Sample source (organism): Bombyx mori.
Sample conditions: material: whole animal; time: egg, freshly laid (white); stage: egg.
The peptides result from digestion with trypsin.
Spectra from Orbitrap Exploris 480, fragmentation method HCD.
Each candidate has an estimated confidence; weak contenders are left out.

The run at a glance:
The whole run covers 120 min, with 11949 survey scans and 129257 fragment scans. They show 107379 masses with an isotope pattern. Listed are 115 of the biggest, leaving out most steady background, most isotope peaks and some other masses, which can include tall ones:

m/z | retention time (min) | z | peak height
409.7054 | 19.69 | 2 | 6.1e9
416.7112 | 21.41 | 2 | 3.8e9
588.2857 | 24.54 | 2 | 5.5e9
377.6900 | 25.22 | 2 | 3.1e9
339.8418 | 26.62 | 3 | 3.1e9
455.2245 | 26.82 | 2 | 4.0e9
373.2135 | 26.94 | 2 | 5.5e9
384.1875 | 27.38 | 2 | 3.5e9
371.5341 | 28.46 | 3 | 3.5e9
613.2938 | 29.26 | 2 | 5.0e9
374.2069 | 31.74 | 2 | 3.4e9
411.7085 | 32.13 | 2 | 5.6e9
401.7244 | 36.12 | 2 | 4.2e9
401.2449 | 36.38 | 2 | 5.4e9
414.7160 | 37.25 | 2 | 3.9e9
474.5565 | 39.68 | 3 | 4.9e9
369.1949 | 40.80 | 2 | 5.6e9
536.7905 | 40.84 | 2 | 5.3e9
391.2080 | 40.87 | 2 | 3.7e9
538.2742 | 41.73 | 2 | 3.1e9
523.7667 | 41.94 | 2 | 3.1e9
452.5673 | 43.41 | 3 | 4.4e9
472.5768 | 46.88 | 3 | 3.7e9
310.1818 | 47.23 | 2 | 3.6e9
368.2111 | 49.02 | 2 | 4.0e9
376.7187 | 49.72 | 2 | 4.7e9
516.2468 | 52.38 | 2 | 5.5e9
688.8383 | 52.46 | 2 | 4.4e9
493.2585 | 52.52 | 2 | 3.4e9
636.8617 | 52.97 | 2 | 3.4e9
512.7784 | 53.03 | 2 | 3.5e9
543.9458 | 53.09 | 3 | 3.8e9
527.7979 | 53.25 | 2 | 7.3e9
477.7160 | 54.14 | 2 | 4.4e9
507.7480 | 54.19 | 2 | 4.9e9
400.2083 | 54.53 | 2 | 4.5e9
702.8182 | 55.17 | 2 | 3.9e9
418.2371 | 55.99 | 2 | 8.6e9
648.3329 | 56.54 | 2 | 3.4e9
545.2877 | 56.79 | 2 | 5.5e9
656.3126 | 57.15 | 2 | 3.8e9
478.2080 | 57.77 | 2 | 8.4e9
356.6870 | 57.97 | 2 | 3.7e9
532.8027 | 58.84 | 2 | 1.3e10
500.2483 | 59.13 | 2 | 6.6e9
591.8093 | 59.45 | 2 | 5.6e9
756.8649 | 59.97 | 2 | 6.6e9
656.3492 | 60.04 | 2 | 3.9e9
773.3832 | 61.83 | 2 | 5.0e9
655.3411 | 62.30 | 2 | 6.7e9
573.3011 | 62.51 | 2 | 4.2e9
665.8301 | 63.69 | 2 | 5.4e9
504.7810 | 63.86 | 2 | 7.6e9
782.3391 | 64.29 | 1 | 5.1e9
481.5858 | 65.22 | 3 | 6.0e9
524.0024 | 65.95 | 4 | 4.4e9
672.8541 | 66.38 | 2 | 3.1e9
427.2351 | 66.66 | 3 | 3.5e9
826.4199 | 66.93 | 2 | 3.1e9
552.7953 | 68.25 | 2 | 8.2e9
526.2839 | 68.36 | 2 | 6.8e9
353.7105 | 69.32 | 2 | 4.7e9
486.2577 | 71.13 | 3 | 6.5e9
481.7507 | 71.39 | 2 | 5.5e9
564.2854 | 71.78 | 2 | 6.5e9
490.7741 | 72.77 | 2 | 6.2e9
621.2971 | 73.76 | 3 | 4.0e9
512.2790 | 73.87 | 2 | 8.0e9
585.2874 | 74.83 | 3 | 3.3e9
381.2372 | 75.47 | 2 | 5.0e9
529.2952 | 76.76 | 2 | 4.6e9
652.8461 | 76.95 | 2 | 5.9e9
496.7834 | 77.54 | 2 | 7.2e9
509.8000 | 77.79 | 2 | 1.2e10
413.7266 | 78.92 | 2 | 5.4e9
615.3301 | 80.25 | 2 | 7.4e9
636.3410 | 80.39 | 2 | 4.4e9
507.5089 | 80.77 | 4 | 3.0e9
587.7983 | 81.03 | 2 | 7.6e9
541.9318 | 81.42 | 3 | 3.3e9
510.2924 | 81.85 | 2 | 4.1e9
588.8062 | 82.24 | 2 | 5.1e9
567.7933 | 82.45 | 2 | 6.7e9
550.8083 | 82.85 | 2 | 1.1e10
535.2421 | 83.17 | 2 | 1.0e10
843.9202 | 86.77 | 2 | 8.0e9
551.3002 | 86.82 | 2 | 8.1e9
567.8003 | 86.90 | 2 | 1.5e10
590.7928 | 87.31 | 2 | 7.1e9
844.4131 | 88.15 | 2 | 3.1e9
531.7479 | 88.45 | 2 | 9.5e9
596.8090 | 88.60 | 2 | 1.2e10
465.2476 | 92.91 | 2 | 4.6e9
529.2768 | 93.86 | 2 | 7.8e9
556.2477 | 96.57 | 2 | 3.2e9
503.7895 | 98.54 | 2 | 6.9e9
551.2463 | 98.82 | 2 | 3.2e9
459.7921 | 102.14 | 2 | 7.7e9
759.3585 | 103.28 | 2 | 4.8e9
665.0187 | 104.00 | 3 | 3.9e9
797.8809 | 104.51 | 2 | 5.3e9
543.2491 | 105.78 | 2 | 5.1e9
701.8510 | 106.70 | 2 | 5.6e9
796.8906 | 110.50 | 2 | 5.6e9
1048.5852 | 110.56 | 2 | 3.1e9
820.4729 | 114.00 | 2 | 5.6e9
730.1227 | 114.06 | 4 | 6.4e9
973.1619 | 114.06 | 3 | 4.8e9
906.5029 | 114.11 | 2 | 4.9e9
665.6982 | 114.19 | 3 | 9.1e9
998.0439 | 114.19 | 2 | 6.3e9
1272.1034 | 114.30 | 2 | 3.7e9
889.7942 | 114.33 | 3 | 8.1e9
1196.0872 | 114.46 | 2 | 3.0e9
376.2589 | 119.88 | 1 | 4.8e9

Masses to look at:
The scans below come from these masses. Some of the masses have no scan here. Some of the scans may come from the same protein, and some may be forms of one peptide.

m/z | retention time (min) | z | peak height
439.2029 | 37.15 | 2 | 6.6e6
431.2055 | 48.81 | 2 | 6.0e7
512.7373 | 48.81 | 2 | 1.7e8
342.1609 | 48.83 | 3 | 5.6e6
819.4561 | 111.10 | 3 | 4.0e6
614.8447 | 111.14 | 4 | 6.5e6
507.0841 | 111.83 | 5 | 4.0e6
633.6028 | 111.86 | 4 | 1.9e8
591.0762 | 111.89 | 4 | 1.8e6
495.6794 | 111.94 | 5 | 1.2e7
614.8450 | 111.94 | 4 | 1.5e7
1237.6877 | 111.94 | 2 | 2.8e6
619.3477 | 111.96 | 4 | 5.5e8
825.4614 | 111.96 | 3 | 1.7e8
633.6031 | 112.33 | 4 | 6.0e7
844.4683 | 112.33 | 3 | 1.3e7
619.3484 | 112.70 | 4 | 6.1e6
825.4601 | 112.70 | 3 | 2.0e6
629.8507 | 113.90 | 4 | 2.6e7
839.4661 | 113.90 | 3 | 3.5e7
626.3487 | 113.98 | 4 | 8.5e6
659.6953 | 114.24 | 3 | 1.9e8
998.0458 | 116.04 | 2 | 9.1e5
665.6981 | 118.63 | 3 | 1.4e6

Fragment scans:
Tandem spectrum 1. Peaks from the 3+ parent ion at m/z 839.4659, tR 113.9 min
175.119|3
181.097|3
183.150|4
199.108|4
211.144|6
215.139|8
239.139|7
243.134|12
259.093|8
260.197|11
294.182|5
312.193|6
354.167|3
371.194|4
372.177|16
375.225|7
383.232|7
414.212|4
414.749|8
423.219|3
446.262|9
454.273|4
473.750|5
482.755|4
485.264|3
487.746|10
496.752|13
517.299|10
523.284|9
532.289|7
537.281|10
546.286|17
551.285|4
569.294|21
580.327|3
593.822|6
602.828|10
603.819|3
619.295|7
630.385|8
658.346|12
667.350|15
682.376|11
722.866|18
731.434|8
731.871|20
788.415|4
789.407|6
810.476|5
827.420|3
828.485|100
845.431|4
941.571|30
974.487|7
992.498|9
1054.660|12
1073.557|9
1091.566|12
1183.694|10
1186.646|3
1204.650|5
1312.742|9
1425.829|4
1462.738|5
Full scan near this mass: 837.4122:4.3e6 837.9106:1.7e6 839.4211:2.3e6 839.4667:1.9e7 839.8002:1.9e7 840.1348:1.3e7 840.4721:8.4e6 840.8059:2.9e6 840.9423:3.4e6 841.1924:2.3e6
Peaks accounted for: {"internal PT-H2O": 181.097, "internal LP-CO": 183.150, "internal PT": 199.108, "internal LP": 211.144, "internal TL": 215.139, "b2-H2O": 239.139, "internal LE": 243.134, "internal EE": 259.093, "y2": 260.197, "internal LPT-H2O": 294.182, "internal LPT": 312.193, "internal LEE-H2O": 354.167, "internal LAAD": 371.194, "internal LEE": 372.177, "y3": 375.225, "internal PTLA": 383.232, "b7-H2O++": 414.212, "y8++": 414.749, "b7++": 423.219, "y4": 446.262, "internal LEEI": 485.264, "b8-H2O++": 487.746, "b8++": 496.752, "y5": 517.299, "b9-H2O++": 537.281, "b9++": 546.286, "internal PTLAAD": 569.294, "b10-H2O++": 593.822, "b10++": 602.828, "y6": 630.385, "b11-H2O++": 658.346, "b11++": 667.350, "b12-H2O++": 722.866, "y7": 731.434, "b12++": 731.871, "b13++": 788.415, "y8-H2O": 810.476, "b7-H2O": 827.420, "y8": 828.485, "b7": 845.431, "y9": 941.571, "b8-H2O": 974.487, "b8": 992.498, "y10": 1054.660, "b9-H2O": 1073.557, "b9": 1091.566, "y11": 1183.694, "b10-H2O": 1186.646, "b10": 1204.650, "y12": 1312.742, "y13": 1425.829, "b12": 1462.738}
ID: [Acetyl]-LTHKHDAFVLEEILPTLAADLK, toss-up or LTHK[Acetyl]HDAFVLEEILPTLAADLK, long shot
Source protein: Vitellogenin (VG, Q27309), if the peptide is right

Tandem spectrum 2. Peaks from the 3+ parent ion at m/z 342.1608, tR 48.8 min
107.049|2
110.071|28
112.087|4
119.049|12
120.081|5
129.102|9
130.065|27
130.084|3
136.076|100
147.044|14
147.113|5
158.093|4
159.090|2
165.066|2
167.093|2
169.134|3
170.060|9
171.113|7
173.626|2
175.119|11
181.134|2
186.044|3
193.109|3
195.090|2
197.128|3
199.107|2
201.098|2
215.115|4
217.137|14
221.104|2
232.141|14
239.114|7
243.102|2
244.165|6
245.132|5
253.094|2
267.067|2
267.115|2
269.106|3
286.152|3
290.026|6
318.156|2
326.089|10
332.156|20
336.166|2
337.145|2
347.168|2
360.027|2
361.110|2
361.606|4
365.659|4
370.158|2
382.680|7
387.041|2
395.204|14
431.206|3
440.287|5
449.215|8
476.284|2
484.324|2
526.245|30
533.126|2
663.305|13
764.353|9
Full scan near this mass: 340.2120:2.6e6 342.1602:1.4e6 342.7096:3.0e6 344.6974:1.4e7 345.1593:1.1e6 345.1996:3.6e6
Peaks accounted for: {"H immonium": 110.071, "R-NH3 immonium": 112.087, "Y immonium": 136.076, "y1-NH3": 158.093, "internal PT-CO": 171.113, "y1": 175.119, "internal PT": 199.107, "y2-NH3": 215.115, "internal TH-H2O": 221.104, "y2": 232.141, "internal TH": 239.114, "internal HM": 269.106, "internal PTH-H2O": 318.156, "y5++": 332.156, "internal PTH": 336.166, "internal THM": 370.158, "y6++": 382.680, "y3": 395.204, "y7++": 431.206, "y4": 526.245, "y5": 663.305, "y6": 764.353}
ID: YPTHMYGR, near certain
Source protein: Vitellogenin (VG, Q27309)

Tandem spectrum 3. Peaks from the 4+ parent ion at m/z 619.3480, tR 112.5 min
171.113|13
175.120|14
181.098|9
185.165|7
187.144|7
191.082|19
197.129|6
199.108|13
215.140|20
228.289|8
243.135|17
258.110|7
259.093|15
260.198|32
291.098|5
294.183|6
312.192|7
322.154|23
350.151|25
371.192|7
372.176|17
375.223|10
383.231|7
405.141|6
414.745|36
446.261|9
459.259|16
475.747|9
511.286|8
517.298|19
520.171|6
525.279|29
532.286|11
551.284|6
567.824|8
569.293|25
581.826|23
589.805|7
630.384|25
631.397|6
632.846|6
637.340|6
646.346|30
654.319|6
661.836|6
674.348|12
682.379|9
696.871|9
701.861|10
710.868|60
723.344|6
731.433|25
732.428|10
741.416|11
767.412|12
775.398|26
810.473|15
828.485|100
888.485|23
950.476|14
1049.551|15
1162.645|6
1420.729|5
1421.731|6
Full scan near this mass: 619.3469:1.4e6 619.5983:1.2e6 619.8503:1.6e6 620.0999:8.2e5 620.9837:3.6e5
Peaks accounted for: {"internal PT-CO": 171.113, "internal PT-H2O": 181.098, "a2": 187.144, "b2-H2O": 197.129, "internal PT": 199.108, "b2": 215.140, "internal LE": 243.135, "internal AAD": 258.110, "internal EE": 259.093, "y2": 260.198, "internal LPT-H2O": 294.183, "internal LPT": 312.192, "internal LAAD": 371.192, "internal LEE": 372.176, "y3": 375.223, "internal PTLA": 383.231, "y8++": 414.745, "y4": 446.261, "b8++": 475.747, "y5": 517.298, "b9++": 525.279, "internal PTLAAD": 569.293, "b10++": 581.826, "y6": 630.384, "b11-H2O++": 637.340, "b11++": 646.346, "b12-H2O++": 701.861, "b12++": 710.868, "y7": 731.433, "b13++": 767.412, "y8-H2O": 810.473, "y8": 828.485, "b8": 950.476, "b9": 1049.551, "b10": 1162.645, "b12": 1420.729, "b12 isotope": 1421.731}
ID: LTHKHDAFVLEEILPTLAADLK, near certain
Source protein: Vitellogenin (VG, Q27309)

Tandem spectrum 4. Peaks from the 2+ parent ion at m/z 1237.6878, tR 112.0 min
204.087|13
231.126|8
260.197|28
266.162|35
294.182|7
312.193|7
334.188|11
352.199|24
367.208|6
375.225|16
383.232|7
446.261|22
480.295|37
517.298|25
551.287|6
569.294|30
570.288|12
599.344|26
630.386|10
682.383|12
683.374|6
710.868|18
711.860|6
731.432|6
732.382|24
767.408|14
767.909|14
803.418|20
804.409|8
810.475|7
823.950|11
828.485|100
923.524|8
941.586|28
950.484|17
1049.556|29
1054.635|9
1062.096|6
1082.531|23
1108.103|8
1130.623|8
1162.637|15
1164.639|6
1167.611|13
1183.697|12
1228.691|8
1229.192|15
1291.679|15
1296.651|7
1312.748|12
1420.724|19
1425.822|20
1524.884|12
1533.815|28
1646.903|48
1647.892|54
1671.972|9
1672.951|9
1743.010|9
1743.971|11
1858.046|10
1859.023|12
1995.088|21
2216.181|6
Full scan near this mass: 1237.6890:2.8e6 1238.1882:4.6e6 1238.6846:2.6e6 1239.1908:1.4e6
Same neutral mass as scan 3, at another charge. The peaks in common include that scan's b13++, y2, y3, y4, y5, y6, y7 and y8.
Peaks accounted for: {"y2": 260.197, "internal HK": 266.162, "internal LPT-H2O": 294.182, "internal LPT": 312.193, "b3-H2O": 334.188, "b3": 352.199, "internal THK": 367.208, "y3": 375.225, "internal PTLA": 383.232, "y4": 446.261, "b4": 480.295, "y5": 517.298, "internal PTLAAD": 569.294, "b5-H2O": 599.344, "y6": 630.386, "b12++": 710.868, "y7": 731.432, "b6": 732.382, "b13++": 767.408, "b13++ isotope": 767.909, "b7": 803.418, "y8-H2O": 810.475, "b14++": 823.950, "y8": 828.485, "b8": 950.484, "b9": 1049.556, "y19++": 1062.096, "b20++": 1108.103, "y20++": 1130.623, "b10": 1162.637, "b21++": 1164.639, "y11": 1183.697, "precursor-H2O++": 1228.691, "precursor-H2O++ isotope": 1229.192, "b11": 1291.679, "y12": 1312.748, "b12": 1420.724, "y13": 1425.822, "y14": 1524.884, "b13": 1533.815, "b14": 1646.903, "y15": 1671.972, "y16": 1743.010, "y17": 1858.046, "y18": 1995.088}
ID: LTHKHDAFVLEEILPTLAADLK, near certain
Source protein: Vitellogenin (VG, Q27309)

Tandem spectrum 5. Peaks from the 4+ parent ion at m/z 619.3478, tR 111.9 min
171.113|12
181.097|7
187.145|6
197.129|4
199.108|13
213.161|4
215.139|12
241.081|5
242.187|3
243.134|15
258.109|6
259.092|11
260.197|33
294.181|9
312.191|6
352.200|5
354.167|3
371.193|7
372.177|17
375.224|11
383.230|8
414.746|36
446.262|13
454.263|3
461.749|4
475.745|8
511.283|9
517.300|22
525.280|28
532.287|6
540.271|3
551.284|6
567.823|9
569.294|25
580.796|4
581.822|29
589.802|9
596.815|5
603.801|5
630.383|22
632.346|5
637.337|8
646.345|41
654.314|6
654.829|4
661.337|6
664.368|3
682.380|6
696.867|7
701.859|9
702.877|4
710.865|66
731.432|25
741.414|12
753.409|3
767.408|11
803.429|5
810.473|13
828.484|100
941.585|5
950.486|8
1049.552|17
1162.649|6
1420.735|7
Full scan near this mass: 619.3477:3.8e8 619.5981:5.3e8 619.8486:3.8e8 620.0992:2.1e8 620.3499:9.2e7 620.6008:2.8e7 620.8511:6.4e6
Same precursor as scan 3. Recurring here: scan 3's y2, y3, y4, y5, y6, y7, y8 and y8++.
Peaks accounted for: {"internal PT-CO": 171.113, "internal PT-H2O": 181.097, "a2": 187.145, "b2-H2O": 197.129, "internal PT": 199.108, "internal VL": 213.161, "b2": 215.139, "internal EE-H2O": 241.081, "y2-H2O": 242.187, "internal LE": 243.134, "internal AAD": 258.109, "internal EE": 259.092, "y2": 260.197, "internal LPT-H2O": 294.181, "internal LPT": 312.191, "b3": 352.200, "internal LEE-H2O": 354.167, "internal LAAD": 371.193, "internal LEE": 372.177, "y3": 375.224, "internal PTLA": 383.230, "y8++": 414.746, "y4": 446.262, "b8++": 475.745, "y5": 517.300, "b9++": 525.280, "internal PTLAAD": 569.294, "b10++": 581.822, "y6": 630.383, "b11-H2O++": 637.337, "b11++": 646.345, "b12-H2O++": 701.859, "b12++": 710.865, "y7": 731.432, "b13++": 767.408, "y8-H2O": 810.473, "y8": 828.484, "b8": 950.486, "b9": 1049.552, "b10": 1162.649, "b12": 1420.735}
ID: LTHKHDAFVLEEILPTLAADLK, near certain
Source protein: Vitellogenin (VG, Q27309)

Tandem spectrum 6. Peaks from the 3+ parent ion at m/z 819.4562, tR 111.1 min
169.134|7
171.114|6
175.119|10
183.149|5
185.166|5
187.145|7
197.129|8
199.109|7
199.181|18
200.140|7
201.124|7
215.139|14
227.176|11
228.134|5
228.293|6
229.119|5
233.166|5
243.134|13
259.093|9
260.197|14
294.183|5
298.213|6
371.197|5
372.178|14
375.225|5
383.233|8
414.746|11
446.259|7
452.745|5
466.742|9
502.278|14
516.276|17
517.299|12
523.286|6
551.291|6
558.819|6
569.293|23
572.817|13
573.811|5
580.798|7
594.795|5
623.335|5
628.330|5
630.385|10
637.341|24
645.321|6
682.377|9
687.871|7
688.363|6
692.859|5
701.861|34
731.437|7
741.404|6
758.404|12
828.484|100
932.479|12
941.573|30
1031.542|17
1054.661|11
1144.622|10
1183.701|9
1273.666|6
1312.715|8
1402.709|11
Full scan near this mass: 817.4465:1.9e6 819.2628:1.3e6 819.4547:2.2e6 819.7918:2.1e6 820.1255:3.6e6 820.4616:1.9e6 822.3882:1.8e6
Compared with scan 4, the neutral mass is about 18.01 Da lighter. Shared peaks include scan 4's y2, y3, y4, y5, y6, y7, y8 and y11. Shifted by that mass: scan 4's b8 to 932.479, b9 to 1031.542, b10 to 1144.622, b11 to 1273.666, b12 to 1402.709.
Peaks accounted for: {"internal PT-CO": 171.114, "a2": 187.145, "b2-H2O": 197.129, "internal PT": 199.109, "internal IL-CO": 199.181, "internal DL-CO": 201.124, "b2": 215.139, "internal IL": 227.176, "internal DL": 229.119, "internal LE": 243.134, "internal EE": 259.093, "y2": 260.197, "internal LEE": 372.178, "y3": 375.225, "internal PTLA": 383.233, "y8++": 414.746, "y4": 446.259, "b8++": 466.742, "b9++": 516.276, "y5": 517.299, "internal PTLAAD": 569.293, "b10++": 572.817, "b11-H2O++": 628.330, "y6": 630.385, "b11++": 637.341, "b12-H2O++": 692.859, "b12++": 701.861, "y7": 731.437, "b13++": 758.404, "y8": 828.484, "b8": 932.479, "y9": 941.573, "b9": 1031.542, "y10": 1054.661, "b10": 1144.622, "y11": 1183.701, "b11": 1273.666, "b12": 1402.709}
ID: LTHKHD[Dehydrated]AFVLEEILPTLAADLK, likely or LT[Dehydrated]HKHDAFVLEEILPTLAADLK, long shot
Source protein: Vitellogenin (VG, Q27309)

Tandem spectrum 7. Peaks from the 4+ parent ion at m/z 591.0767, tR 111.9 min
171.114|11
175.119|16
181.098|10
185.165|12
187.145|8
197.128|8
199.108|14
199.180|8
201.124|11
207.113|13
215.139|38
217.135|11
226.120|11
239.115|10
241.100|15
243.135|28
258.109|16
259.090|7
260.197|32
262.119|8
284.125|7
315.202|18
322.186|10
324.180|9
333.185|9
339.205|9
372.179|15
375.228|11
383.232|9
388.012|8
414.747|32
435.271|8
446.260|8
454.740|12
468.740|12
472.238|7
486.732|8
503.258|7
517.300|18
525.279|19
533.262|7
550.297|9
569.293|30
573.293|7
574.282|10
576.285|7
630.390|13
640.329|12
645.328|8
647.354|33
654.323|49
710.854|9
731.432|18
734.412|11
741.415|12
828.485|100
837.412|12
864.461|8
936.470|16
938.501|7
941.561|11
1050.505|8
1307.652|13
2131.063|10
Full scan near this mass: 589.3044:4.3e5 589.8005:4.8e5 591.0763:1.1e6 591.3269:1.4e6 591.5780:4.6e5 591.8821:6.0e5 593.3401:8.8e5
Compared with scan 4, this peptide measures about 113.08 Da lighter. Shared peaks include that scan's y2, y3, y4, y5, y6, y7 and y8. Moved by the same mass, divided by the ion's charge: that scan's b3 to 239.115 (b2 here), b8 to 837.412 (b7 here), b9 to 936.470 (b8 here), b12 to 1307.652 (b11 here), b12++ to 654.323 (b11++ here).
Peaks accounted for: {"internal PT-CO": 171.114, "internal PT-H2O": 181.098, "internal TL-CO": 187.145, "internal TL-H2O": 197.128, "internal PT": 199.108, "internal TL": 215.139, "b2": 239.115, "internal LE": 243.135, "internal AAD": 258.109, "y2": 260.197, "internal LEE": 372.179, "y3": 375.228, "internal PTLA": 383.232, "y8++": 414.747, "y4": 446.260, "b8++": 468.740, "y5": 517.300, "b9++": 525.279, "internal PTLAAD": 569.293, "y6": 630.390, "b11-H2O++": 645.328, "b11++": 654.323, "b12++": 710.854, "y7": 731.432, "y8": 828.485, "b7": 837.412, "b8": 936.470, "y9": 941.561, "b11": 1307.652}
ID: THKHDAFVLEEILPTLAADLK, near certain
Source protein: Vitellogenin (VG, Q27309)

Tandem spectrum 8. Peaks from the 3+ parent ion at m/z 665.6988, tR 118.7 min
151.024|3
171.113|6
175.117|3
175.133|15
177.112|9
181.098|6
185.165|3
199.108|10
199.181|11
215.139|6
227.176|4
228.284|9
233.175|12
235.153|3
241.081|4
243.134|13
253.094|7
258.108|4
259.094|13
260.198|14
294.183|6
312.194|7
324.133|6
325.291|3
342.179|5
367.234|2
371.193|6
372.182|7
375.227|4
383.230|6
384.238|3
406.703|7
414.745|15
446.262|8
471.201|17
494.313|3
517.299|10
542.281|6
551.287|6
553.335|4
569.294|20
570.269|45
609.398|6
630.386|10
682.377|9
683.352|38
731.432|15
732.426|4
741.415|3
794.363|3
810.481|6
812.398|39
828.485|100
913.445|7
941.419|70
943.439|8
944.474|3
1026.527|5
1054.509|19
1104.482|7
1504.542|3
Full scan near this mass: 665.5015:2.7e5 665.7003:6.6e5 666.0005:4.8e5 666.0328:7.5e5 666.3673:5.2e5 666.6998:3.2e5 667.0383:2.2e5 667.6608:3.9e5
Compared with scan 7, this peptide measures about 366.20 Da lighter. Recurring here: that scan's y2, y3, y4, y5, y6, y7, y8 and y8++. Moved by the same mass, divided by the ion's charge: that scan's b7 to 471.201 (b4 here), b8 to 570.269 (b5 here), b9++ to 342.179 (b6++ here).
Peaks accounted for: {"internal PT-CO": 171.113, "internal PT-H2O": 181.098, "internal PT": 199.108, "internal IL-CO": 199.181, "internal TL": 215.139, "internal IL": 227.176, "internal EE-H2O": 241.081, "internal LE": 243.134, "b2": 253.094, "internal AAD": 258.108, "internal EE": 259.094, "y2": 260.198, "internal LPT-H2O": 294.183, "internal LPT": 312.194, "b3": 324.133, "b6++": 342.179, "internal LAAD": 371.193, "y3": 375.227, "internal PTLA": 383.230, "b7++": 406.703, "y8++": 414.745, "y4": 446.262, "b4": 471.201, "y5": 517.299, "internal PTLAAD": 569.294, "b5": 570.269, "y6": 630.386, "b6": 683.352, "y7": 731.432, "y8-H2O": 810.481, "b7": 812.398, "y8": 828.485}
ID: HDAFVLEEILPTLAADLK, near certain
Source protein: Vitellogenin (VG, Q27309)

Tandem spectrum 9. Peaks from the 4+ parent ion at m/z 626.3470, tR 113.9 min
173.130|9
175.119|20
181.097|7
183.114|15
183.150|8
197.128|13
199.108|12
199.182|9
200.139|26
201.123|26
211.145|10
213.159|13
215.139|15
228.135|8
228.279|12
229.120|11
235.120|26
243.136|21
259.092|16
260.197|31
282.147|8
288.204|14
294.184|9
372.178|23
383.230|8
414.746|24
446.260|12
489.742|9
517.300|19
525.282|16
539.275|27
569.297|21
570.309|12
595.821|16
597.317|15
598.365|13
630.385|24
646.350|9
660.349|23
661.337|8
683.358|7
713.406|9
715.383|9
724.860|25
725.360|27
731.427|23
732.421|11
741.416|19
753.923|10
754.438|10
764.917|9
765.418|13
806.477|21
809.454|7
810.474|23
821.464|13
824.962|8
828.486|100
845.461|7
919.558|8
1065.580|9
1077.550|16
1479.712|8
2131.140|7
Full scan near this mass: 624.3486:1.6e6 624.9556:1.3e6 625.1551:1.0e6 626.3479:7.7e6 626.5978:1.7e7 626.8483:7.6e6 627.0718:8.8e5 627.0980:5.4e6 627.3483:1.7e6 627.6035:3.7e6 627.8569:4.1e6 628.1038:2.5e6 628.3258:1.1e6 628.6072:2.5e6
Against scan 3, the neutral mass is about 28.00 Da heavier. Recurring here: that scan's b2, y2, y4, y5, y6, y7, y8 and y8++. Shifted by that mass, divided by the ion's charge: that scan's b8++ to 489.742, b9 to 1077.550, b9++ to 539.275, b10++ to 595.821, b11++ to 660.349.
Peaks accounted for: {"internal PT-H2O": 181.097, "internal LP-CO": 183.150, "b2-H2O": 197.128, "internal PT": 199.108, "internal DL-CO": 201.123, "internal LP": 211.145, "internal VL": 213.159, "b2": 215.139, "internal DL": 229.120, "internal LE": 243.136, "internal EE": 259.092, "y2": 260.197, "b6-NH3++": 372.178, "internal PTLA": 383.230, "y8++": 414.746, "y4": 446.260, "b8++": 489.742, "y5": 517.300, "b9++": 539.275, "internal PTLAAD": 569.297, "b10++": 595.821, "y6": 630.385, "b11++": 660.349, "y13++": 713.406, "b12++": 724.860, "b12++ isotope": 725.360, "y7": 731.427, "y14-NH3++": 754.438, "y8-H2O": 810.474, "y8": 828.486, "b9": 1077.550}
ID: LTHK[Formyl]HDAFVLEEILPTLAADLK, toss-up or [Formyl]-LTHKHDAFVLEEILPTLAADLK, long shot
Source protein: Vitellogenin (VG, Q27309), if the peptide is right

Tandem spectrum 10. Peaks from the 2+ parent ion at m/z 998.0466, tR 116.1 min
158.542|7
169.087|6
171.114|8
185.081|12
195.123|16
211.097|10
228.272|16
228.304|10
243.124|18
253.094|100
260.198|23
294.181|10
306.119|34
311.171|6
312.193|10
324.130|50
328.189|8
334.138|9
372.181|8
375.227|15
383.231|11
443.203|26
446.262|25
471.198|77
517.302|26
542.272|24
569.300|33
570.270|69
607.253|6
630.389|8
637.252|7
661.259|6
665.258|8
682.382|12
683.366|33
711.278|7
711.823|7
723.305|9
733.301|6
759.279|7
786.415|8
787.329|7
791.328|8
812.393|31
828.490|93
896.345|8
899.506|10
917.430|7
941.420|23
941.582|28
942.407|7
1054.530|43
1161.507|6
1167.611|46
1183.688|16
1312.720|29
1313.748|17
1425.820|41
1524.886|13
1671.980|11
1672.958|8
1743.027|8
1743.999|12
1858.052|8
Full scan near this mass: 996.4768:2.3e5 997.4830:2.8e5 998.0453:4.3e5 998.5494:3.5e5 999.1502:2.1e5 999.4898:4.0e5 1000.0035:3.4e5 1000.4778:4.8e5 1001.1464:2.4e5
The same neutral mass as scan 8, in a different charge state, but 3 min earlier. The peaks in common include that scan's b5, b7, y2, y3, y4, y5, y6 and y8.
Peaks accounted for: {"b2": 253.094, "y2": 260.198, "internal LPT-H2O": 294.181, "b3-H2O": 306.119, "internal LPT": 312.193, "b3": 324.130, "internal LEE": 372.181, "y3": 375.227, "internal PTLA": 383.231, "a4": 443.203, "y4": 446.262, "b4": 471.198, "y5": 517.302, "a5": 542.272, "internal PTLAAD": 569.300, "b5": 570.270, "y6": 630.389, "b12++": 683.366, "b7": 812.393, "y8": 828.490, "b8": 941.420, "y9": 941.582, "b9": 1054.530, "b10": 1167.611, "y11": 1183.688, "y12": 1312.720, "y13": 1425.820, "y14": 1524.886, "y15": 1671.980, "y16": 1743.027, "y17": 1858.052}
ID: HDAFVLEEILPTLAADLK, near certain
Source protein: Vitellogenin (VG, Q27309)

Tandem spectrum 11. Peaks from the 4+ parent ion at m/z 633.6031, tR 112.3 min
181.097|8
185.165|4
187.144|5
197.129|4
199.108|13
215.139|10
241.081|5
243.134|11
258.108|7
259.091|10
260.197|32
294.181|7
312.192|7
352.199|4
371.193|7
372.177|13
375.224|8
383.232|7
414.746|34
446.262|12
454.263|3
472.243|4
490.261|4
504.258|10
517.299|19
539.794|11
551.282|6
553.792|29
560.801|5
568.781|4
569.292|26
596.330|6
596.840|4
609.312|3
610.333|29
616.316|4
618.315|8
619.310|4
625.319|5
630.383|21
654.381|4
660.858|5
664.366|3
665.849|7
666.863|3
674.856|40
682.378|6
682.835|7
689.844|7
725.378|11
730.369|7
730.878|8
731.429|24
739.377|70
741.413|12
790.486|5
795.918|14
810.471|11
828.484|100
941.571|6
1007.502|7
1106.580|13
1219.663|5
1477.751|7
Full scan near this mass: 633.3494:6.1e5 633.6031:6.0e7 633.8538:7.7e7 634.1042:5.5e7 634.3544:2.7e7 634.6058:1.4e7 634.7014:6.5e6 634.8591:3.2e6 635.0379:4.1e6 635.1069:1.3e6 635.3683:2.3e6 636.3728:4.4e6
Peaks accounted for: {"internal PT-H2O": 181.097, "a2": 187.144, "b2-H2O": 197.129, "internal PT": 199.108, "b2": 215.139, "internal EE-H2O": 241.081, "internal LE": 243.134, "internal AAD": 258.108, "internal EE": 259.091, "y2": 260.197, "internal LPT-H2O": 294.181, "internal LPT": 312.192, "b3": 352.199, "internal LAAD": 371.193, "internal LEE": 372.177, "y3": 375.224, "internal PTLA": 383.232, "y8++": 414.746, "y4": 446.262, "b8++": 504.258, "y5": 517.299, "b9++": 553.792, "internal PTLAAD": 569.292, "b10++": 610.333, "y6": 630.383, "b11-H2O++": 665.849, "b11++": 674.856, "b12-H2O++": 730.369, "y7": 731.429, "b12++": 739.377, "b13++": 795.918, "y8-H2O": 810.471, "y8": 828.484, "y9": 941.571, "b8": 1007.502, "b9": 1106.580, "b10": 1219.663, "b12": 1477.751}
ID: LTHK[Carbamidomethyl]HDAFVLEEILPTLAADLK, toss-up or LTHKH[Carbamidomethyl]DAFVLEEILPTLAADLK, long shot or LTH[Carbamidomethyl]KHDAFVLEEILPTLAADLK, long shot
Source protein: Vitellogenin (VG, Q27309), if the peptide is right

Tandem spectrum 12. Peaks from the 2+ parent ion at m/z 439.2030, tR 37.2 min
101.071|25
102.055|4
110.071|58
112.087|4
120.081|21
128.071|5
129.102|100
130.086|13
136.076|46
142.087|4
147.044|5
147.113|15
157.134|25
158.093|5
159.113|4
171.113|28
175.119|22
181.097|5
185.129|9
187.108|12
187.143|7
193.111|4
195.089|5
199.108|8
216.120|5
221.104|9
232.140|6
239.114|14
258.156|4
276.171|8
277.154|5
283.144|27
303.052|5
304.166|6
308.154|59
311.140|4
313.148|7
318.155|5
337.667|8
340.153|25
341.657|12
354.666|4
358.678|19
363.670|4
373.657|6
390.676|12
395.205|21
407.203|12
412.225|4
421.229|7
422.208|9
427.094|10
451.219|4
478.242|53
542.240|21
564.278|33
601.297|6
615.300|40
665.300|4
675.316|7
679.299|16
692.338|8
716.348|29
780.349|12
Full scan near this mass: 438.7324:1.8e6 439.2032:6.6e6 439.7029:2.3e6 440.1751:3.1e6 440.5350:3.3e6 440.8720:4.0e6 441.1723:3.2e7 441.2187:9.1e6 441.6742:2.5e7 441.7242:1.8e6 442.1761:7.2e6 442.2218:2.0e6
Compared with scan 2, this peptide measures about 147.07 Da lighter. Shared peaks include that scan's y1, y2 and y3.
Peaks accounted for: {"H immonium": 110.071, "R-NH3 immonium": 112.087, "Y immonium": 136.076, "y1-NH3": 158.093, "a2": 171.113, "y1": 175.119, "b2-H2O": 181.097, "b2": 199.108, "y2": 232.140, "y5-CH4SO++": 308.154, "b3-H2O": 318.155, "y5++": 340.153, "y6-CH4SO++": 358.678, "y6++": 390.676, "y3": 395.205, "precursor-CH4SO++": 407.203, "y4-CH4SO": 478.242, "y4": 542.240, "y5-CH4SO": 615.300, "y5": 679.299, "y6-CH4SO": 716.348, "y6": 780.349}
ID: PTHM[Oxidation]YGR, near certain
Source protein: Vitellogenin (VG, Q27309)

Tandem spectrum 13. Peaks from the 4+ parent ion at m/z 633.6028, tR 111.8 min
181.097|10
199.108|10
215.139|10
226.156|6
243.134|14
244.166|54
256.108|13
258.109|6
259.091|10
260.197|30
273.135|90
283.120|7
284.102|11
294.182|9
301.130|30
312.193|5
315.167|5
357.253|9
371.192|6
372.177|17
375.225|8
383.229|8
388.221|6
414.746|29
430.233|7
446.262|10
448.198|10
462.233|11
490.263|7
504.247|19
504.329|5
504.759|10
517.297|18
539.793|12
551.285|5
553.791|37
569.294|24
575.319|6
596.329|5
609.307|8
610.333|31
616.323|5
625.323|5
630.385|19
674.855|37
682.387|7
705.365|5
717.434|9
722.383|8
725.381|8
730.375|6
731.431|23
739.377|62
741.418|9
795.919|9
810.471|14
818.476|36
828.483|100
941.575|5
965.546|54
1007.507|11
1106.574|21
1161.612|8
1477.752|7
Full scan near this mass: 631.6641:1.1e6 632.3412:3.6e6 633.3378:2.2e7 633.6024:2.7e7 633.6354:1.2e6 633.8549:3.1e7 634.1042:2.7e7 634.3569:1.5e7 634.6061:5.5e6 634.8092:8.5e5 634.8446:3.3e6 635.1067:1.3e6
Peaks accounted for: {"internal PT-H2O": 181.097, "internal PT": 199.108, "b2": 215.139, "internal LE": 243.134, "internal AAD": 258.109, "internal EE": 259.091, "y2": 260.197, "internal LPT-H2O": 294.182, "internal LPT": 312.193, "internal LAAD": 371.192, "internal LEE": 372.177, "y3": 375.225, "internal PTLA": 383.229, "y8++": 414.746, "y4": 446.262, "y5": 517.297, "b9++": 553.791, "internal PTLAAD": 569.294, "b10++": 610.333, "y6": 630.385, "b11++": 674.855, "b12-H2O++": 730.375, "y7": 731.431, "b12++": 739.377, "b13++": 795.919, "y8-H2O": 810.471, "y8": 828.483, "y9": 941.575, "b8": 1007.507, "b9": 1106.574, "b12": 1477.752}
ID: LTHK[Carbamidomethyl]HDAFVLEEILPTLAADLK, long shot or LTH[Carbamidomethyl]KHDAFVLEEILPTLAADLK, long shot or LTHKH[Carbamidomethyl]DAFVLEEILPTLAADLK, long shot
Source protein: Vitellogenin (VG, Q27309), if the peptide is right

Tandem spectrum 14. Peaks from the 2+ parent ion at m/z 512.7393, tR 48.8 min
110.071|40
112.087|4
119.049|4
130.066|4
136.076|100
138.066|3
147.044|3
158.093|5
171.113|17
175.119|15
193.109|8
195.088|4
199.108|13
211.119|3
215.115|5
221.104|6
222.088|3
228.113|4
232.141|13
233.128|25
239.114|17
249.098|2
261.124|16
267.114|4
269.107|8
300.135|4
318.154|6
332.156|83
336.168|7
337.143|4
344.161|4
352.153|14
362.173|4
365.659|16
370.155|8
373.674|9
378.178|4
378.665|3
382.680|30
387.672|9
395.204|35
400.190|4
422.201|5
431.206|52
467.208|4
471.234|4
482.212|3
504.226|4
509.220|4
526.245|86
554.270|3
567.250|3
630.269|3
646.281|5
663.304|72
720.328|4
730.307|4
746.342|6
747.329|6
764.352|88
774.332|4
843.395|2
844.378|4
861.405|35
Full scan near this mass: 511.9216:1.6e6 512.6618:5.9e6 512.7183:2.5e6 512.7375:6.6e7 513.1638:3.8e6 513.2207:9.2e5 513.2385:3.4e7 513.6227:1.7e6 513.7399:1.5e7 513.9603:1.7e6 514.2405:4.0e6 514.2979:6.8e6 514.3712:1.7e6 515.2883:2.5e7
The same neutral mass as scan 2, in a different charge state and at about the same time. Recurring here: that scan's y2, y3, y4, y5, y5++, y6, y6++ and y7++.
Peaks accounted for: {"H immonium": 110.071, "R-NH3 immonium": 112.087, "Y immonium": 136.076, "y1-NH3": 158.093, "internal PT-CO": 171.113, "y1": 175.119, "internal PT": 199.108, "internal TH-CO": 211.119, "y2-NH3": 215.115, "internal TH-H2O": 221.104, "y2": 232.141, "a2": 233.128, "internal TH": 239.114, "b2": 261.124, "internal HM": 269.107, "internal PTH-H2O": 318.154, "y5++": 332.156, "internal PTH": 336.168, "b3-H2O": 344.161, "b3": 362.173, "internal THM": 370.155, "y6-H2O++": 373.674, "y3-NH3": 378.178, "y6++": 382.680, "y3": 395.204, "y7-H2O++": 422.201, "y7++": 431.206, "internal PTHM": 467.208, "precursor-NH3++": 504.226, "y4-NH3": 509.220, "y4": 526.245, "b5": 630.269, "y5-NH3": 646.281, "y5": 663.304, "y6-H2O": 746.342, "y6-NH3": 747.329, "y6": 764.352, "y7-H2O": 843.395, "y7-NH3": 844.378, "y7": 861.405}
ID: YPTHMYGR, near certain
Source protein: Vitellogenin (VG, Q27309)

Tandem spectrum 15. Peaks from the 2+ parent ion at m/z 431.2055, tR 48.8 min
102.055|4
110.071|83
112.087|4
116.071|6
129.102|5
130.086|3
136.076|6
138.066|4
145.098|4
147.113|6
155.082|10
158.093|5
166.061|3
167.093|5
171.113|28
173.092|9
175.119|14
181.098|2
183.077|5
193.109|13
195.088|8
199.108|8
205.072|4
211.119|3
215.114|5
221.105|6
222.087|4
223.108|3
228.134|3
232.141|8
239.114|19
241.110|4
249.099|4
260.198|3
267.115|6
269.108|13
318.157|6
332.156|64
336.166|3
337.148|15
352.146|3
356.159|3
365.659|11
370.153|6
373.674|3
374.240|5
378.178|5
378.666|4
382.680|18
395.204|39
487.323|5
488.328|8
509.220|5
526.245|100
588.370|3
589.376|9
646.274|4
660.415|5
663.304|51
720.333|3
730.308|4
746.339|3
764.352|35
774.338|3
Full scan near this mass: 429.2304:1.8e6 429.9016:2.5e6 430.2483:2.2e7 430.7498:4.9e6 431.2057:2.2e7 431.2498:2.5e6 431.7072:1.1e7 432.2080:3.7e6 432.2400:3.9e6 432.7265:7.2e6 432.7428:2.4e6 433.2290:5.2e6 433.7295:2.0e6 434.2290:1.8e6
Relative to scan 12, this peptide measures about 16.00 Da lighter. The peaks in common include scan 12's b2, y1, y2 and y3. Moved by the same mass, divided by the ion's charge: that scan's y4 to 526.245, y5 to 663.304, y5++ to 332.156, y6 to 764.352, y6++ to 382.680.
Peaks accounted for: {"H immonium": 110.071, "R-NH3 immonium": 112.087, "Y immonium": 136.076, "y1-NH3": 158.093, "a2": 171.113, "y1": 175.119, "b2-H2O": 181.098, "b2": 199.108, "internal TH-CO": 211.119, "y2-NH3": 215.114, "internal TH-H2O": 221.105, "y2": 232.141, "internal TH": 239.114, "internal HM-CO": 241.110, "internal HM": 269.108, "b3-H2O": 318.157, "y5++": 332.156, "b3": 336.166, "internal THM-H2O": 352.146, "internal THM": 370.153, "y6-H2O++": 373.674, "y3-NH3": 378.178, "y6++": 382.680, "y3": 395.204, "y4-NH3": 509.220, "y4": 526.245, "y5-NH3": 646.274, "y5": 663.304, "y6-H2O": 746.339, "y6": 764.352}
ID: PTHMYGR, near certain
Source protein: Vitellogenin (VG, Q27309)

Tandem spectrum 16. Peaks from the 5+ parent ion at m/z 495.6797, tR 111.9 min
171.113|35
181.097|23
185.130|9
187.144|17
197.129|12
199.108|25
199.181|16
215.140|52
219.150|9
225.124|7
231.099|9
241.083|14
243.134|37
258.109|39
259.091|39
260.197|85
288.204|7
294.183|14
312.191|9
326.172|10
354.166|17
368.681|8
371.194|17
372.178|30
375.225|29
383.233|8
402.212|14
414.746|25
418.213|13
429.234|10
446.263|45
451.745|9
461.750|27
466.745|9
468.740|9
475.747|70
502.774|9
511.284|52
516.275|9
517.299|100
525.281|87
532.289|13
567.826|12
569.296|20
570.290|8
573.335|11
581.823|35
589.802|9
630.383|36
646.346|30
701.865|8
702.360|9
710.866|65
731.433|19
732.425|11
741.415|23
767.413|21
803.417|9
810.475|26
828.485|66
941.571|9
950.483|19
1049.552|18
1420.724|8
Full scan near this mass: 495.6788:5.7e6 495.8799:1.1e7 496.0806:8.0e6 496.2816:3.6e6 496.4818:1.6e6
Same neutral mass as scan 5, at another charge and at about the same time. The peaks in common include that scan's y2, y3, y4, y5, y6, y7, y8 and y8++.
Peaks accounted for: {"internal PT-CO": 171.113, "internal PT-H2O": 181.097, "internal LA": 185.130, "a2": 187.144, "b2-H2O": 197.129, "internal PT": 199.108, "b2": 215.140, "internal LE-H2O": 225.124, "internal EE-CO": 231.099, "internal EE-H2O": 241.083, "internal LE": 243.134, "internal AAD": 258.109, "internal EE": 259.091, "y2": 260.197, "internal LPT-H2O": 294.183, "internal LPT": 312.191, "internal LEE-H2O": 354.166, "internal LAAD": 371.194, "internal LEE": 372.178, "y3": 375.225, "b7++": 402.212, "y8++": 414.746, "y4-NH3": 429.234, "y4": 446.263, "b8-H2O++": 466.745, "b8++": 475.747, "b9-H2O++": 516.275, "y5": 517.299, "b9++": 525.281, "internal PTLAAD": 569.296, "b10++": 581.823, "y6": 630.383, "b11++": 646.346, "b12-H2O++": 701.865, "b12-NH3++": 702.360, "b12++": 710.866, "y7": 731.433, "b13++": 767.413, "b7": 803.417, "y8-H2O": 810.475, "y8": 828.485, "y9": 941.571, "b8": 950.483, "b9": 1049.552, "b12": 1420.724}
ID: LTHKHDAFVLEEILPTLAADLK, near certain
Source protein: Vitellogenin (VG, Q27309)

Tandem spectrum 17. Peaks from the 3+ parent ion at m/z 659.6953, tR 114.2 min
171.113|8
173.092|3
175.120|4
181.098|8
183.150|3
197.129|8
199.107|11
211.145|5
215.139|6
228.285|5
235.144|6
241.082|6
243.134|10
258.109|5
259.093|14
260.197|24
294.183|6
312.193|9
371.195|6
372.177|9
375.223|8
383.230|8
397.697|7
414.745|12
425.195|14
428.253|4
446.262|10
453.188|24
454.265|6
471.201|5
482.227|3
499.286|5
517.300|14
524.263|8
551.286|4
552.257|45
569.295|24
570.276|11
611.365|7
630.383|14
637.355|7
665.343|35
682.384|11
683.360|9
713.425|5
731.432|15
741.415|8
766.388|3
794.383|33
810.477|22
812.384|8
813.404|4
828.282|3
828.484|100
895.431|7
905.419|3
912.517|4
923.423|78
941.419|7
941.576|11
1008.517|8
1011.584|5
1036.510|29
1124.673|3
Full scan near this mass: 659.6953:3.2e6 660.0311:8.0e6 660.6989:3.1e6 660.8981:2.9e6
Peaks accounted for: none made
ID: not identified

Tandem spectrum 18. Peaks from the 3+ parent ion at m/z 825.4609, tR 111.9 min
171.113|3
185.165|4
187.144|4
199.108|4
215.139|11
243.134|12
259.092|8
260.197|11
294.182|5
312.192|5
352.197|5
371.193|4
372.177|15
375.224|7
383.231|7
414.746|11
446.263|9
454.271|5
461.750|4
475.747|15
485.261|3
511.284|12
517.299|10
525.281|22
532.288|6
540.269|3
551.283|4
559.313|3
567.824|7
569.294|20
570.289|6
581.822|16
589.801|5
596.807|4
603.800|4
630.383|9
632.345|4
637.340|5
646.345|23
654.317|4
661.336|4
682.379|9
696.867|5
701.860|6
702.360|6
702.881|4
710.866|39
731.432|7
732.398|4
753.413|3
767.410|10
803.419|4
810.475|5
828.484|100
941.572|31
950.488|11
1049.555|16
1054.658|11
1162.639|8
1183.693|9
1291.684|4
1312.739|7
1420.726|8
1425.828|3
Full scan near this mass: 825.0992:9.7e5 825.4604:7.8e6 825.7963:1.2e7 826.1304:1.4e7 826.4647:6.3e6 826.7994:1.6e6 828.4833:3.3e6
The same neutral mass as scan 4, at another charge and at about the same time. Recurring here: that scan's y4, y5, y6, y7, y8, y11, y12 and y13.
Peaks accounted for: {"internal PT-CO": 171.113, "a2": 187.144, "internal PT": 199.108, "b2": 215.139, "internal LE": 243.134, "internal EE": 259.092, "y2": 260.197, "internal LPT-H2O": 294.182, "internal LPT": 312.192, "b3": 352.197, "internal LAAD": 371.193, "internal LEE": 372.177, "y3": 375.224, "internal PTLA": 383.231, "y8++": 414.746, "y4": 446.263, "b8++": 475.747, "internal LEEI": 485.261, "y5": 517.299, "b9++": 525.281, "internal PTLAAD": 569.294, "b10++": 581.822, "y6": 630.383, "b11-H2O++": 637.340, "b11++": 646.345, "b12-H2O++": 701.860, "b12-NH3++": 702.360, "b12++": 710.866, "y7": 731.432, "b13++": 767.410, "b7": 803.419, "y8-H2O": 810.475, "y8": 828.484, "y9": 941.572, "b8": 950.488, "b9": 1049.555, "y10": 1054.658, "b10": 1162.639, "y11": 1183.693, "b11": 1291.684, "y12": 1312.739, "b12": 1420.726, "y13": 1425.828}
ID: LTHKHDAFVLEEILPTLAADLK, near certain
Source protein: Vitellogenin (VG, Q27309)

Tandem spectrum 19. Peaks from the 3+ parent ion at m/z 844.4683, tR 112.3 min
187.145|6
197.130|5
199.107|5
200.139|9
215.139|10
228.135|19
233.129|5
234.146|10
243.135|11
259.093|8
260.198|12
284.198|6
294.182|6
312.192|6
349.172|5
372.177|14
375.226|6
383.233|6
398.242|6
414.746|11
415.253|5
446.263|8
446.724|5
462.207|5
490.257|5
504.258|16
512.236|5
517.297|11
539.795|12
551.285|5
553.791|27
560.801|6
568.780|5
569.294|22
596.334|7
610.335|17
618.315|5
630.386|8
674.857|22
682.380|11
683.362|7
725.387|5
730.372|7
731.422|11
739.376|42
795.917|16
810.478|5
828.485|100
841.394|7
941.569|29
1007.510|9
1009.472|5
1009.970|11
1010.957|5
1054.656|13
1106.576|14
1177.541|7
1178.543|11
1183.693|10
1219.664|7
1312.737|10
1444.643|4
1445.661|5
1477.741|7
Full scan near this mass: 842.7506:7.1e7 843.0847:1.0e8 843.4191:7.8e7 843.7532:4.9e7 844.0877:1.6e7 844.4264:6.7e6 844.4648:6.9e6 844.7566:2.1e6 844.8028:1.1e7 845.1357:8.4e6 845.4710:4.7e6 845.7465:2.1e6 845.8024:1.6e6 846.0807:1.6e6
Peaks accounted for: {"a2": 187.145, "b2-H2O": 197.130, "internal PT": 199.107, "b2": 215.139, "internal LE": 243.135, "internal EE": 259.093, "y2": 260.198, "internal LPT-H2O": 294.182, "internal LPT": 312.192, "internal LEE": 372.177, "y3": 375.226, "y8++": 414.746, "y4": 446.263, "b8++": 504.258, "y5": 517.297, "b9++": 553.791, "internal PTLAAD": 569.294, "b10++": 610.335, "y6": 630.386, "b11++": 674.857, "b12-H2O++": 730.372, "b12++": 739.376, "b13++": 795.917, "y8-H2O": 810.478, "y8": 828.485, "y9": 941.569, "b8": 1007.510, "y10": 1054.656, "b9": 1106.576, "y11": 1183.693, "b10": 1219.664, "y12": 1312.737, "b12": 1477.741}
ID: LTHK[Carbamidomethyl]HDAFVLEEILPTLAADLK, long shot or LTH[Carbamidomethyl]KHDAFVLEEILPTLAADLK, long shot or LTHKH[Carbamidomethyl]DAFVLEEILPTLAADLK, long shot
Source protein: Vitellogenin (VG, Q27309), if the peptide is right

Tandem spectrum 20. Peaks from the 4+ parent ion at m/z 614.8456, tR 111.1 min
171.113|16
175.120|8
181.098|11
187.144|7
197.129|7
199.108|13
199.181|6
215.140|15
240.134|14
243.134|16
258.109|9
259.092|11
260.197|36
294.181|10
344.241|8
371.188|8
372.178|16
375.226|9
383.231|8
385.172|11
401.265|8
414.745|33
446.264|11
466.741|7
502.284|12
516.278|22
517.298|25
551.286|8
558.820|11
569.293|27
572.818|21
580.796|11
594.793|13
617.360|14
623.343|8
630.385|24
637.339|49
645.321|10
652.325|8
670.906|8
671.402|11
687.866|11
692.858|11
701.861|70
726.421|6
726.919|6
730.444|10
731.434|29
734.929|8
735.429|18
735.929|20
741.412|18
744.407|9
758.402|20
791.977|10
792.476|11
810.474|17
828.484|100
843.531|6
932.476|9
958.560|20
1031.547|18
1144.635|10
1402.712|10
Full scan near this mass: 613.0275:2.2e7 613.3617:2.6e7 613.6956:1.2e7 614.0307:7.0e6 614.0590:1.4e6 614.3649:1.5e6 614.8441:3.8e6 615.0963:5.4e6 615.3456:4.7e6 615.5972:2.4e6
Against scan 18, the neutral mass is about 18.01 Da lighter. Recurring here: that scan's y2, y3, y4, y5, y6, y7, y8 and y8++. Moved by the same mass, divided by the ion's charge: that scan's b8 to 932.476, b8++ to 466.741, b9 to 1031.547, b9++ to 516.278, b10 to 1144.635.
Peaks accounted for: {"internal PT-CO": 171.113, "internal PT-H2O": 181.098, "a2": 187.144, "b2-H2O": 197.129, "internal PT": 199.108, "b2": 215.140, "internal LE": 243.134, "internal AAD": 258.109, "internal EE": 259.092, "y2": 260.197, "internal LEE": 372.178, "y3": 375.226, "internal PTLA": 383.231, "y8++": 414.745, "y4": 446.264, "b8++": 466.741, "b9++": 516.278, "y5": 517.298, "internal PTLAAD": 569.293, "b10++": 572.818, "b5": 617.360, "y6": 630.385, "b11++": 637.339, "b12-H2O++": 692.858, "b12++": 701.861, "y7": 731.434, "b13++": 758.402, "y8-H2O": 810.474, "y8": 828.484, "b8": 932.476, "b9": 1031.547, "b10": 1144.635, "b12": 1402.712}
ID: LTHKHD[Dehydrated]AFVLEEILPTLAADLK, likely or LT[Dehydrated]HKHDAFVLEEILPTLAADLK, long shot
Source protein: Vitellogenin (VG, Q27309)

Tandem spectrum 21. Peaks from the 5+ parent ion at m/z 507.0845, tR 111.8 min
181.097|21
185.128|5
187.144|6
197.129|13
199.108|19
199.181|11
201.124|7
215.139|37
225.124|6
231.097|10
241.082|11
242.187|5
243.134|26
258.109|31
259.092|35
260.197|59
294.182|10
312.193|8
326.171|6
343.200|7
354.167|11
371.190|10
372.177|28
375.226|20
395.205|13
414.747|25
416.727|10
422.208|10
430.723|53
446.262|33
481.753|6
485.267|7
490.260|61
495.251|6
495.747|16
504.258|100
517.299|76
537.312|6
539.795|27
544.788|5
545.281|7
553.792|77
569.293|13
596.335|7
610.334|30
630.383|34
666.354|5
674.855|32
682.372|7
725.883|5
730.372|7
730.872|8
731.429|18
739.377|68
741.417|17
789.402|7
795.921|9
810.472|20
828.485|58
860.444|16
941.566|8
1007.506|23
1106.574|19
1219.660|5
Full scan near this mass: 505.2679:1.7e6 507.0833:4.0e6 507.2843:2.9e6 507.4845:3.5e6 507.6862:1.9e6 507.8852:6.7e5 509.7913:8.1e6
Peaks accounted for: {"internal PT-H2O": 181.097, "internal LA": 185.128, "a2": 187.144, "b2-H2O": 197.129, "internal PT": 199.108, "b2": 215.139, "internal LE-H2O": 225.124, "internal EE-CO": 231.097, "internal EE-H2O": 241.082, "y2-H2O": 242.187, "internal LE": 243.134, "internal AAD": 258.109, "internal EE": 259.092, "y2": 260.197, "internal LPT-H2O": 294.182, "internal LPT": 312.193, "internal LEE-H2O": 354.167, "internal LAAD": 371.190, "internal LEE": 372.177, "y3": 375.226, "b6++": 395.205, "y8++": 414.747, "b7-NH3++": 422.208, "b7++": 430.723, "y4": 446.262, "b8-H2O++": 495.251, "b8-NH3++": 495.747, "b8++": 504.258, "y5": 517.299, "b4": 537.312, "b9-H2O++": 544.788, "b9-NH3++": 545.281, "b9++": 553.792, "internal PTLAAD": 569.293, "b10++": 610.334, "y6": 630.383, "b11++": 674.855, "b12-H2O++": 730.372, "b12-H2O++ isotope": 730.872, "y7": 731.429, "b12++": 739.377, "b6": 789.402, "b13++": 795.921, "y8-H2O": 810.472, "y8": 828.485, "b7": 860.444, "y9": 941.566, "b8": 1007.506, "b9": 1106.574, "b10": 1219.660}
ID: LTHK[Carbamidomethyl]HDAFVLEEILPTLAADLK, long shot or LTH[Carbamidomethyl]KHDAFVLEEILPTLAADLK, long shot or LTHKH[Carbamidomethyl]DAFVLEEILPTLAADLK, long shot
Source protein: Vitellogenin (VG, Q27309), if the peptide is right

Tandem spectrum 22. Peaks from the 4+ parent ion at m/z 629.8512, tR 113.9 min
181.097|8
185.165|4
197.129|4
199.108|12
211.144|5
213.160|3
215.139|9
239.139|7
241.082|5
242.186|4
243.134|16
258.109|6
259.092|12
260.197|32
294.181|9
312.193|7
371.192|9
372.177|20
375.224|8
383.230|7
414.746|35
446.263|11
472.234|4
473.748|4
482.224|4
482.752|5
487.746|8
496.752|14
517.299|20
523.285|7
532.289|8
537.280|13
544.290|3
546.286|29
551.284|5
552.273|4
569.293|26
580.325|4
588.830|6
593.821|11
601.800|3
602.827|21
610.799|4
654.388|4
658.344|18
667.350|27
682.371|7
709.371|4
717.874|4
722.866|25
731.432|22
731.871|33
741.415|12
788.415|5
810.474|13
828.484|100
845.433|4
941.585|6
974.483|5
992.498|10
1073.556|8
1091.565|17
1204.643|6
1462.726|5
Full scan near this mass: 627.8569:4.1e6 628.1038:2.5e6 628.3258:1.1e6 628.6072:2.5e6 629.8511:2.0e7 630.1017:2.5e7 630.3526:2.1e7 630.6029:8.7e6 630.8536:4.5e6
Peaks accounted for: {"internal PT-H2O": 181.097, "internal VL-CO": 185.165, "internal TL-H2O": 197.129, "internal PT": 199.108, "internal LP": 211.144, "internal VL": 213.160, "internal TL": 215.139, "b2-H2O": 239.139, "internal EE-H2O": 241.082, "y2-H2O": 242.186, "internal LE": 243.134, "internal AAD": 258.109, "internal EE": 259.092, "y2": 260.197, "internal LPT-H2O": 294.181, "internal LPT": 312.193, "internal LAAD": 371.192, "internal LEE": 372.177, "y3": 375.224, "internal PTLA": 383.230, "y8++": 414.746, "y4": 446.263, "b8-H2O++": 487.746, "b8++": 496.752, "y5": 517.299, "b9-H2O++": 537.280, "b9++": 546.286, "internal PTLAAD": 569.293, "b10-H2O++": 593.821, "b10++": 602.827, "b11-H2O++": 658.344, "b11++": 667.350, "b12-H2O++": 722.866, "y7": 731.432, "b12++": 731.871, "b13++": 788.415, "y8-H2O": 810.474, "y8": 828.484, "b7": 845.433, "b8-H2O": 974.483, "b8": 992.498, "b9-H2O": 1073.556, "b9": 1091.565, "b10": 1204.643, "b12": 1462.726}
ID: [Acetyl]-LTHKHDAFVLEEILPTLAADLK, long shot or LTHK[Acetyl]HDAFVLEEILPTLAADLK, long shot
Source protein: Vitellogenin (VG, Q27309), if the peptide is right

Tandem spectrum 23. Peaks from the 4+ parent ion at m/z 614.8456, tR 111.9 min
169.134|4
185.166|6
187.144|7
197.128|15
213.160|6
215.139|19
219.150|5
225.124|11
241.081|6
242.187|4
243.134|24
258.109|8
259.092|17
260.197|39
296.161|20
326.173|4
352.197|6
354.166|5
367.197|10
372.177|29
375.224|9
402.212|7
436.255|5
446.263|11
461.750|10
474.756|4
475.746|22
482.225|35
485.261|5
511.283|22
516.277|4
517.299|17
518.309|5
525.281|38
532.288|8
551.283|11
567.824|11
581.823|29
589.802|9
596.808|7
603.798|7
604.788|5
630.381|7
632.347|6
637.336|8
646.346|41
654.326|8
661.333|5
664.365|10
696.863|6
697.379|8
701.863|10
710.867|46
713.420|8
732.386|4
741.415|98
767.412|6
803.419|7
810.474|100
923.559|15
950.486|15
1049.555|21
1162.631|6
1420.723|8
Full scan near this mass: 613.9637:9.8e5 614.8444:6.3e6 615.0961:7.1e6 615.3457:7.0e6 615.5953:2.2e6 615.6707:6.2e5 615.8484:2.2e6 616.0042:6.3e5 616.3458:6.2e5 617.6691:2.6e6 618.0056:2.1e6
Relative to scan 18, this peptide measures about 18.01 Da lighter. Shared peaks include scan 18's b12, b12++, b13++, y2, y3, y4, y5 and y6. Moved by the same mass: that scan's y7 to 713.420, y8 to 810.474, y9 to 923.559.
Peaks accounted for: {"internal VL-CO": 185.166, "a2": 187.144, "b2-H2O": 197.128, "internal VL": 213.160, "b2": 215.139, "internal LE-H2O": 225.124, "internal EE-H2O": 241.081, "y2-H2O": 242.187, "internal LE": 243.134, "internal AAD": 258.109, "internal EE": 259.092, "y2": 260.197, "b3": 352.197, "internal LEE-H2O": 354.166, "internal LEE": 372.177, "y3": 375.224, "b7++": 402.212, "internal PT[Dehydrated]LAA": 436.255, "y4": 446.263, "b8++": 475.746, "internal LEEI": 485.261, "b9-H2O++": 516.277, "y5": 517.299, "b9++": 525.281, "internal PT[Dehydrated]LAAD": 551.283, "b10++": 581.823, "y6": 630.381, "b11-H2O++": 637.336, "b11++": 646.346, "b12-H2O++": 701.863, "b12++": 710.867, "y7": 713.420, "b6": 732.386, "b13++": 767.412, "b7": 803.419, "y8": 810.474, "y9": 923.559, "b8": 950.486, "b9": 1049.555, "b10": 1162.631, "b12": 1420.723}
ID: LTHKHDAFVLEEILPT[Dehydrated]LAADLK, very likely
Source protein: Vitellogenin (VG, Q27309)

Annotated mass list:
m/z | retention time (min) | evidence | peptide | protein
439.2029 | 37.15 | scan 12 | PTHM[Oxidation]YGR | VG
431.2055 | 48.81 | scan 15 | PTHMYGR | VG
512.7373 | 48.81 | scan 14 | YPTHMYGR | VG
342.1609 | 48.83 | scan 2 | YPTHMYGR | VG
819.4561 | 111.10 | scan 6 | LTHKHD[Dehydrated]AFVLEEILPTLAADLK (site uncertain) | VG
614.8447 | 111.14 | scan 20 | LTHKHD[Dehydrated]AFVLEEILPTLAADLK (site uncertain) | VG
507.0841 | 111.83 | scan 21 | LTHK[Carbamidomethyl]HDAFVLEEILPTLAADLK (only a guess) | VG, if the peptide is right
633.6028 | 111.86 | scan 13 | LTHK[Carbamidomethyl]HDAFVLEEILPTLAADLK (only a guess) | VG, if the peptide is right
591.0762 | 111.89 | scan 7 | THKHDAFVLEEILPTLAADLK | VG
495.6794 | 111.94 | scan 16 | LTHKHDAFVLEEILPTLAADLK | VG
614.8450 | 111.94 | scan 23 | LTHKHDAFVLEEILPT[Dehydrated]LAADLK | VG
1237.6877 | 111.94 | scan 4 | LTHKHDAFVLEEILPTLAADLK | VG
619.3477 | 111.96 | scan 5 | LTHKHDAFVLEEILPTLAADLK | VG
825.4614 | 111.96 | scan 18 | LTHKHDAFVLEEILPTLAADLK | VG
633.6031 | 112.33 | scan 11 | LTHK[Carbamidomethyl]HDAFVLEEILPTLAADLK (only a guess) | VG, if the peptide is right
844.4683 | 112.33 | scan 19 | LTHK[Carbamidomethyl]HDAFVLEEILPTLAADLK (only a guess) | VG, if the peptide is right
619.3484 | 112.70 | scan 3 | LTHKHDAFVLEEILPTLAADLK | VG
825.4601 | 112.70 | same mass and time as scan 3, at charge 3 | LTHKHDAFVLEEILPTLAADLK | VG
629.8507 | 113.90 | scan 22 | [Acetyl]-LTHKHDAFVLEEILPTLAADLK (only a guess) | VG, if the peptide is right
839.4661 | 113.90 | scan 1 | [Acetyl]-LTHKHDAFVLEEILPTLAADLK (uncertain) | VG, if the peptide is right
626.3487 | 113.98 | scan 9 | LTHK[Formyl]HDAFVLEEILPTLAADLK (uncertain) | VG, if the peptide is right
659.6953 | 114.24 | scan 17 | unknown | -
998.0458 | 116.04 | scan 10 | HDAFVLEEILPTLAADLK | VG
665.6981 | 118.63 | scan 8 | HDAFVLEEILPTLAADLK | VG

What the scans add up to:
- Scans 2, 3, 4, 5, 6, 7, 8, 10, 12, 14, 15, 16, 18, 20 and 23: 5 peptides of Vitellogenin (VG, Q27309). These scans cover residues 594-623 of its 1782 residues. Scans 1, 9, 11, 13, 19, 21 and 22 may belong here too.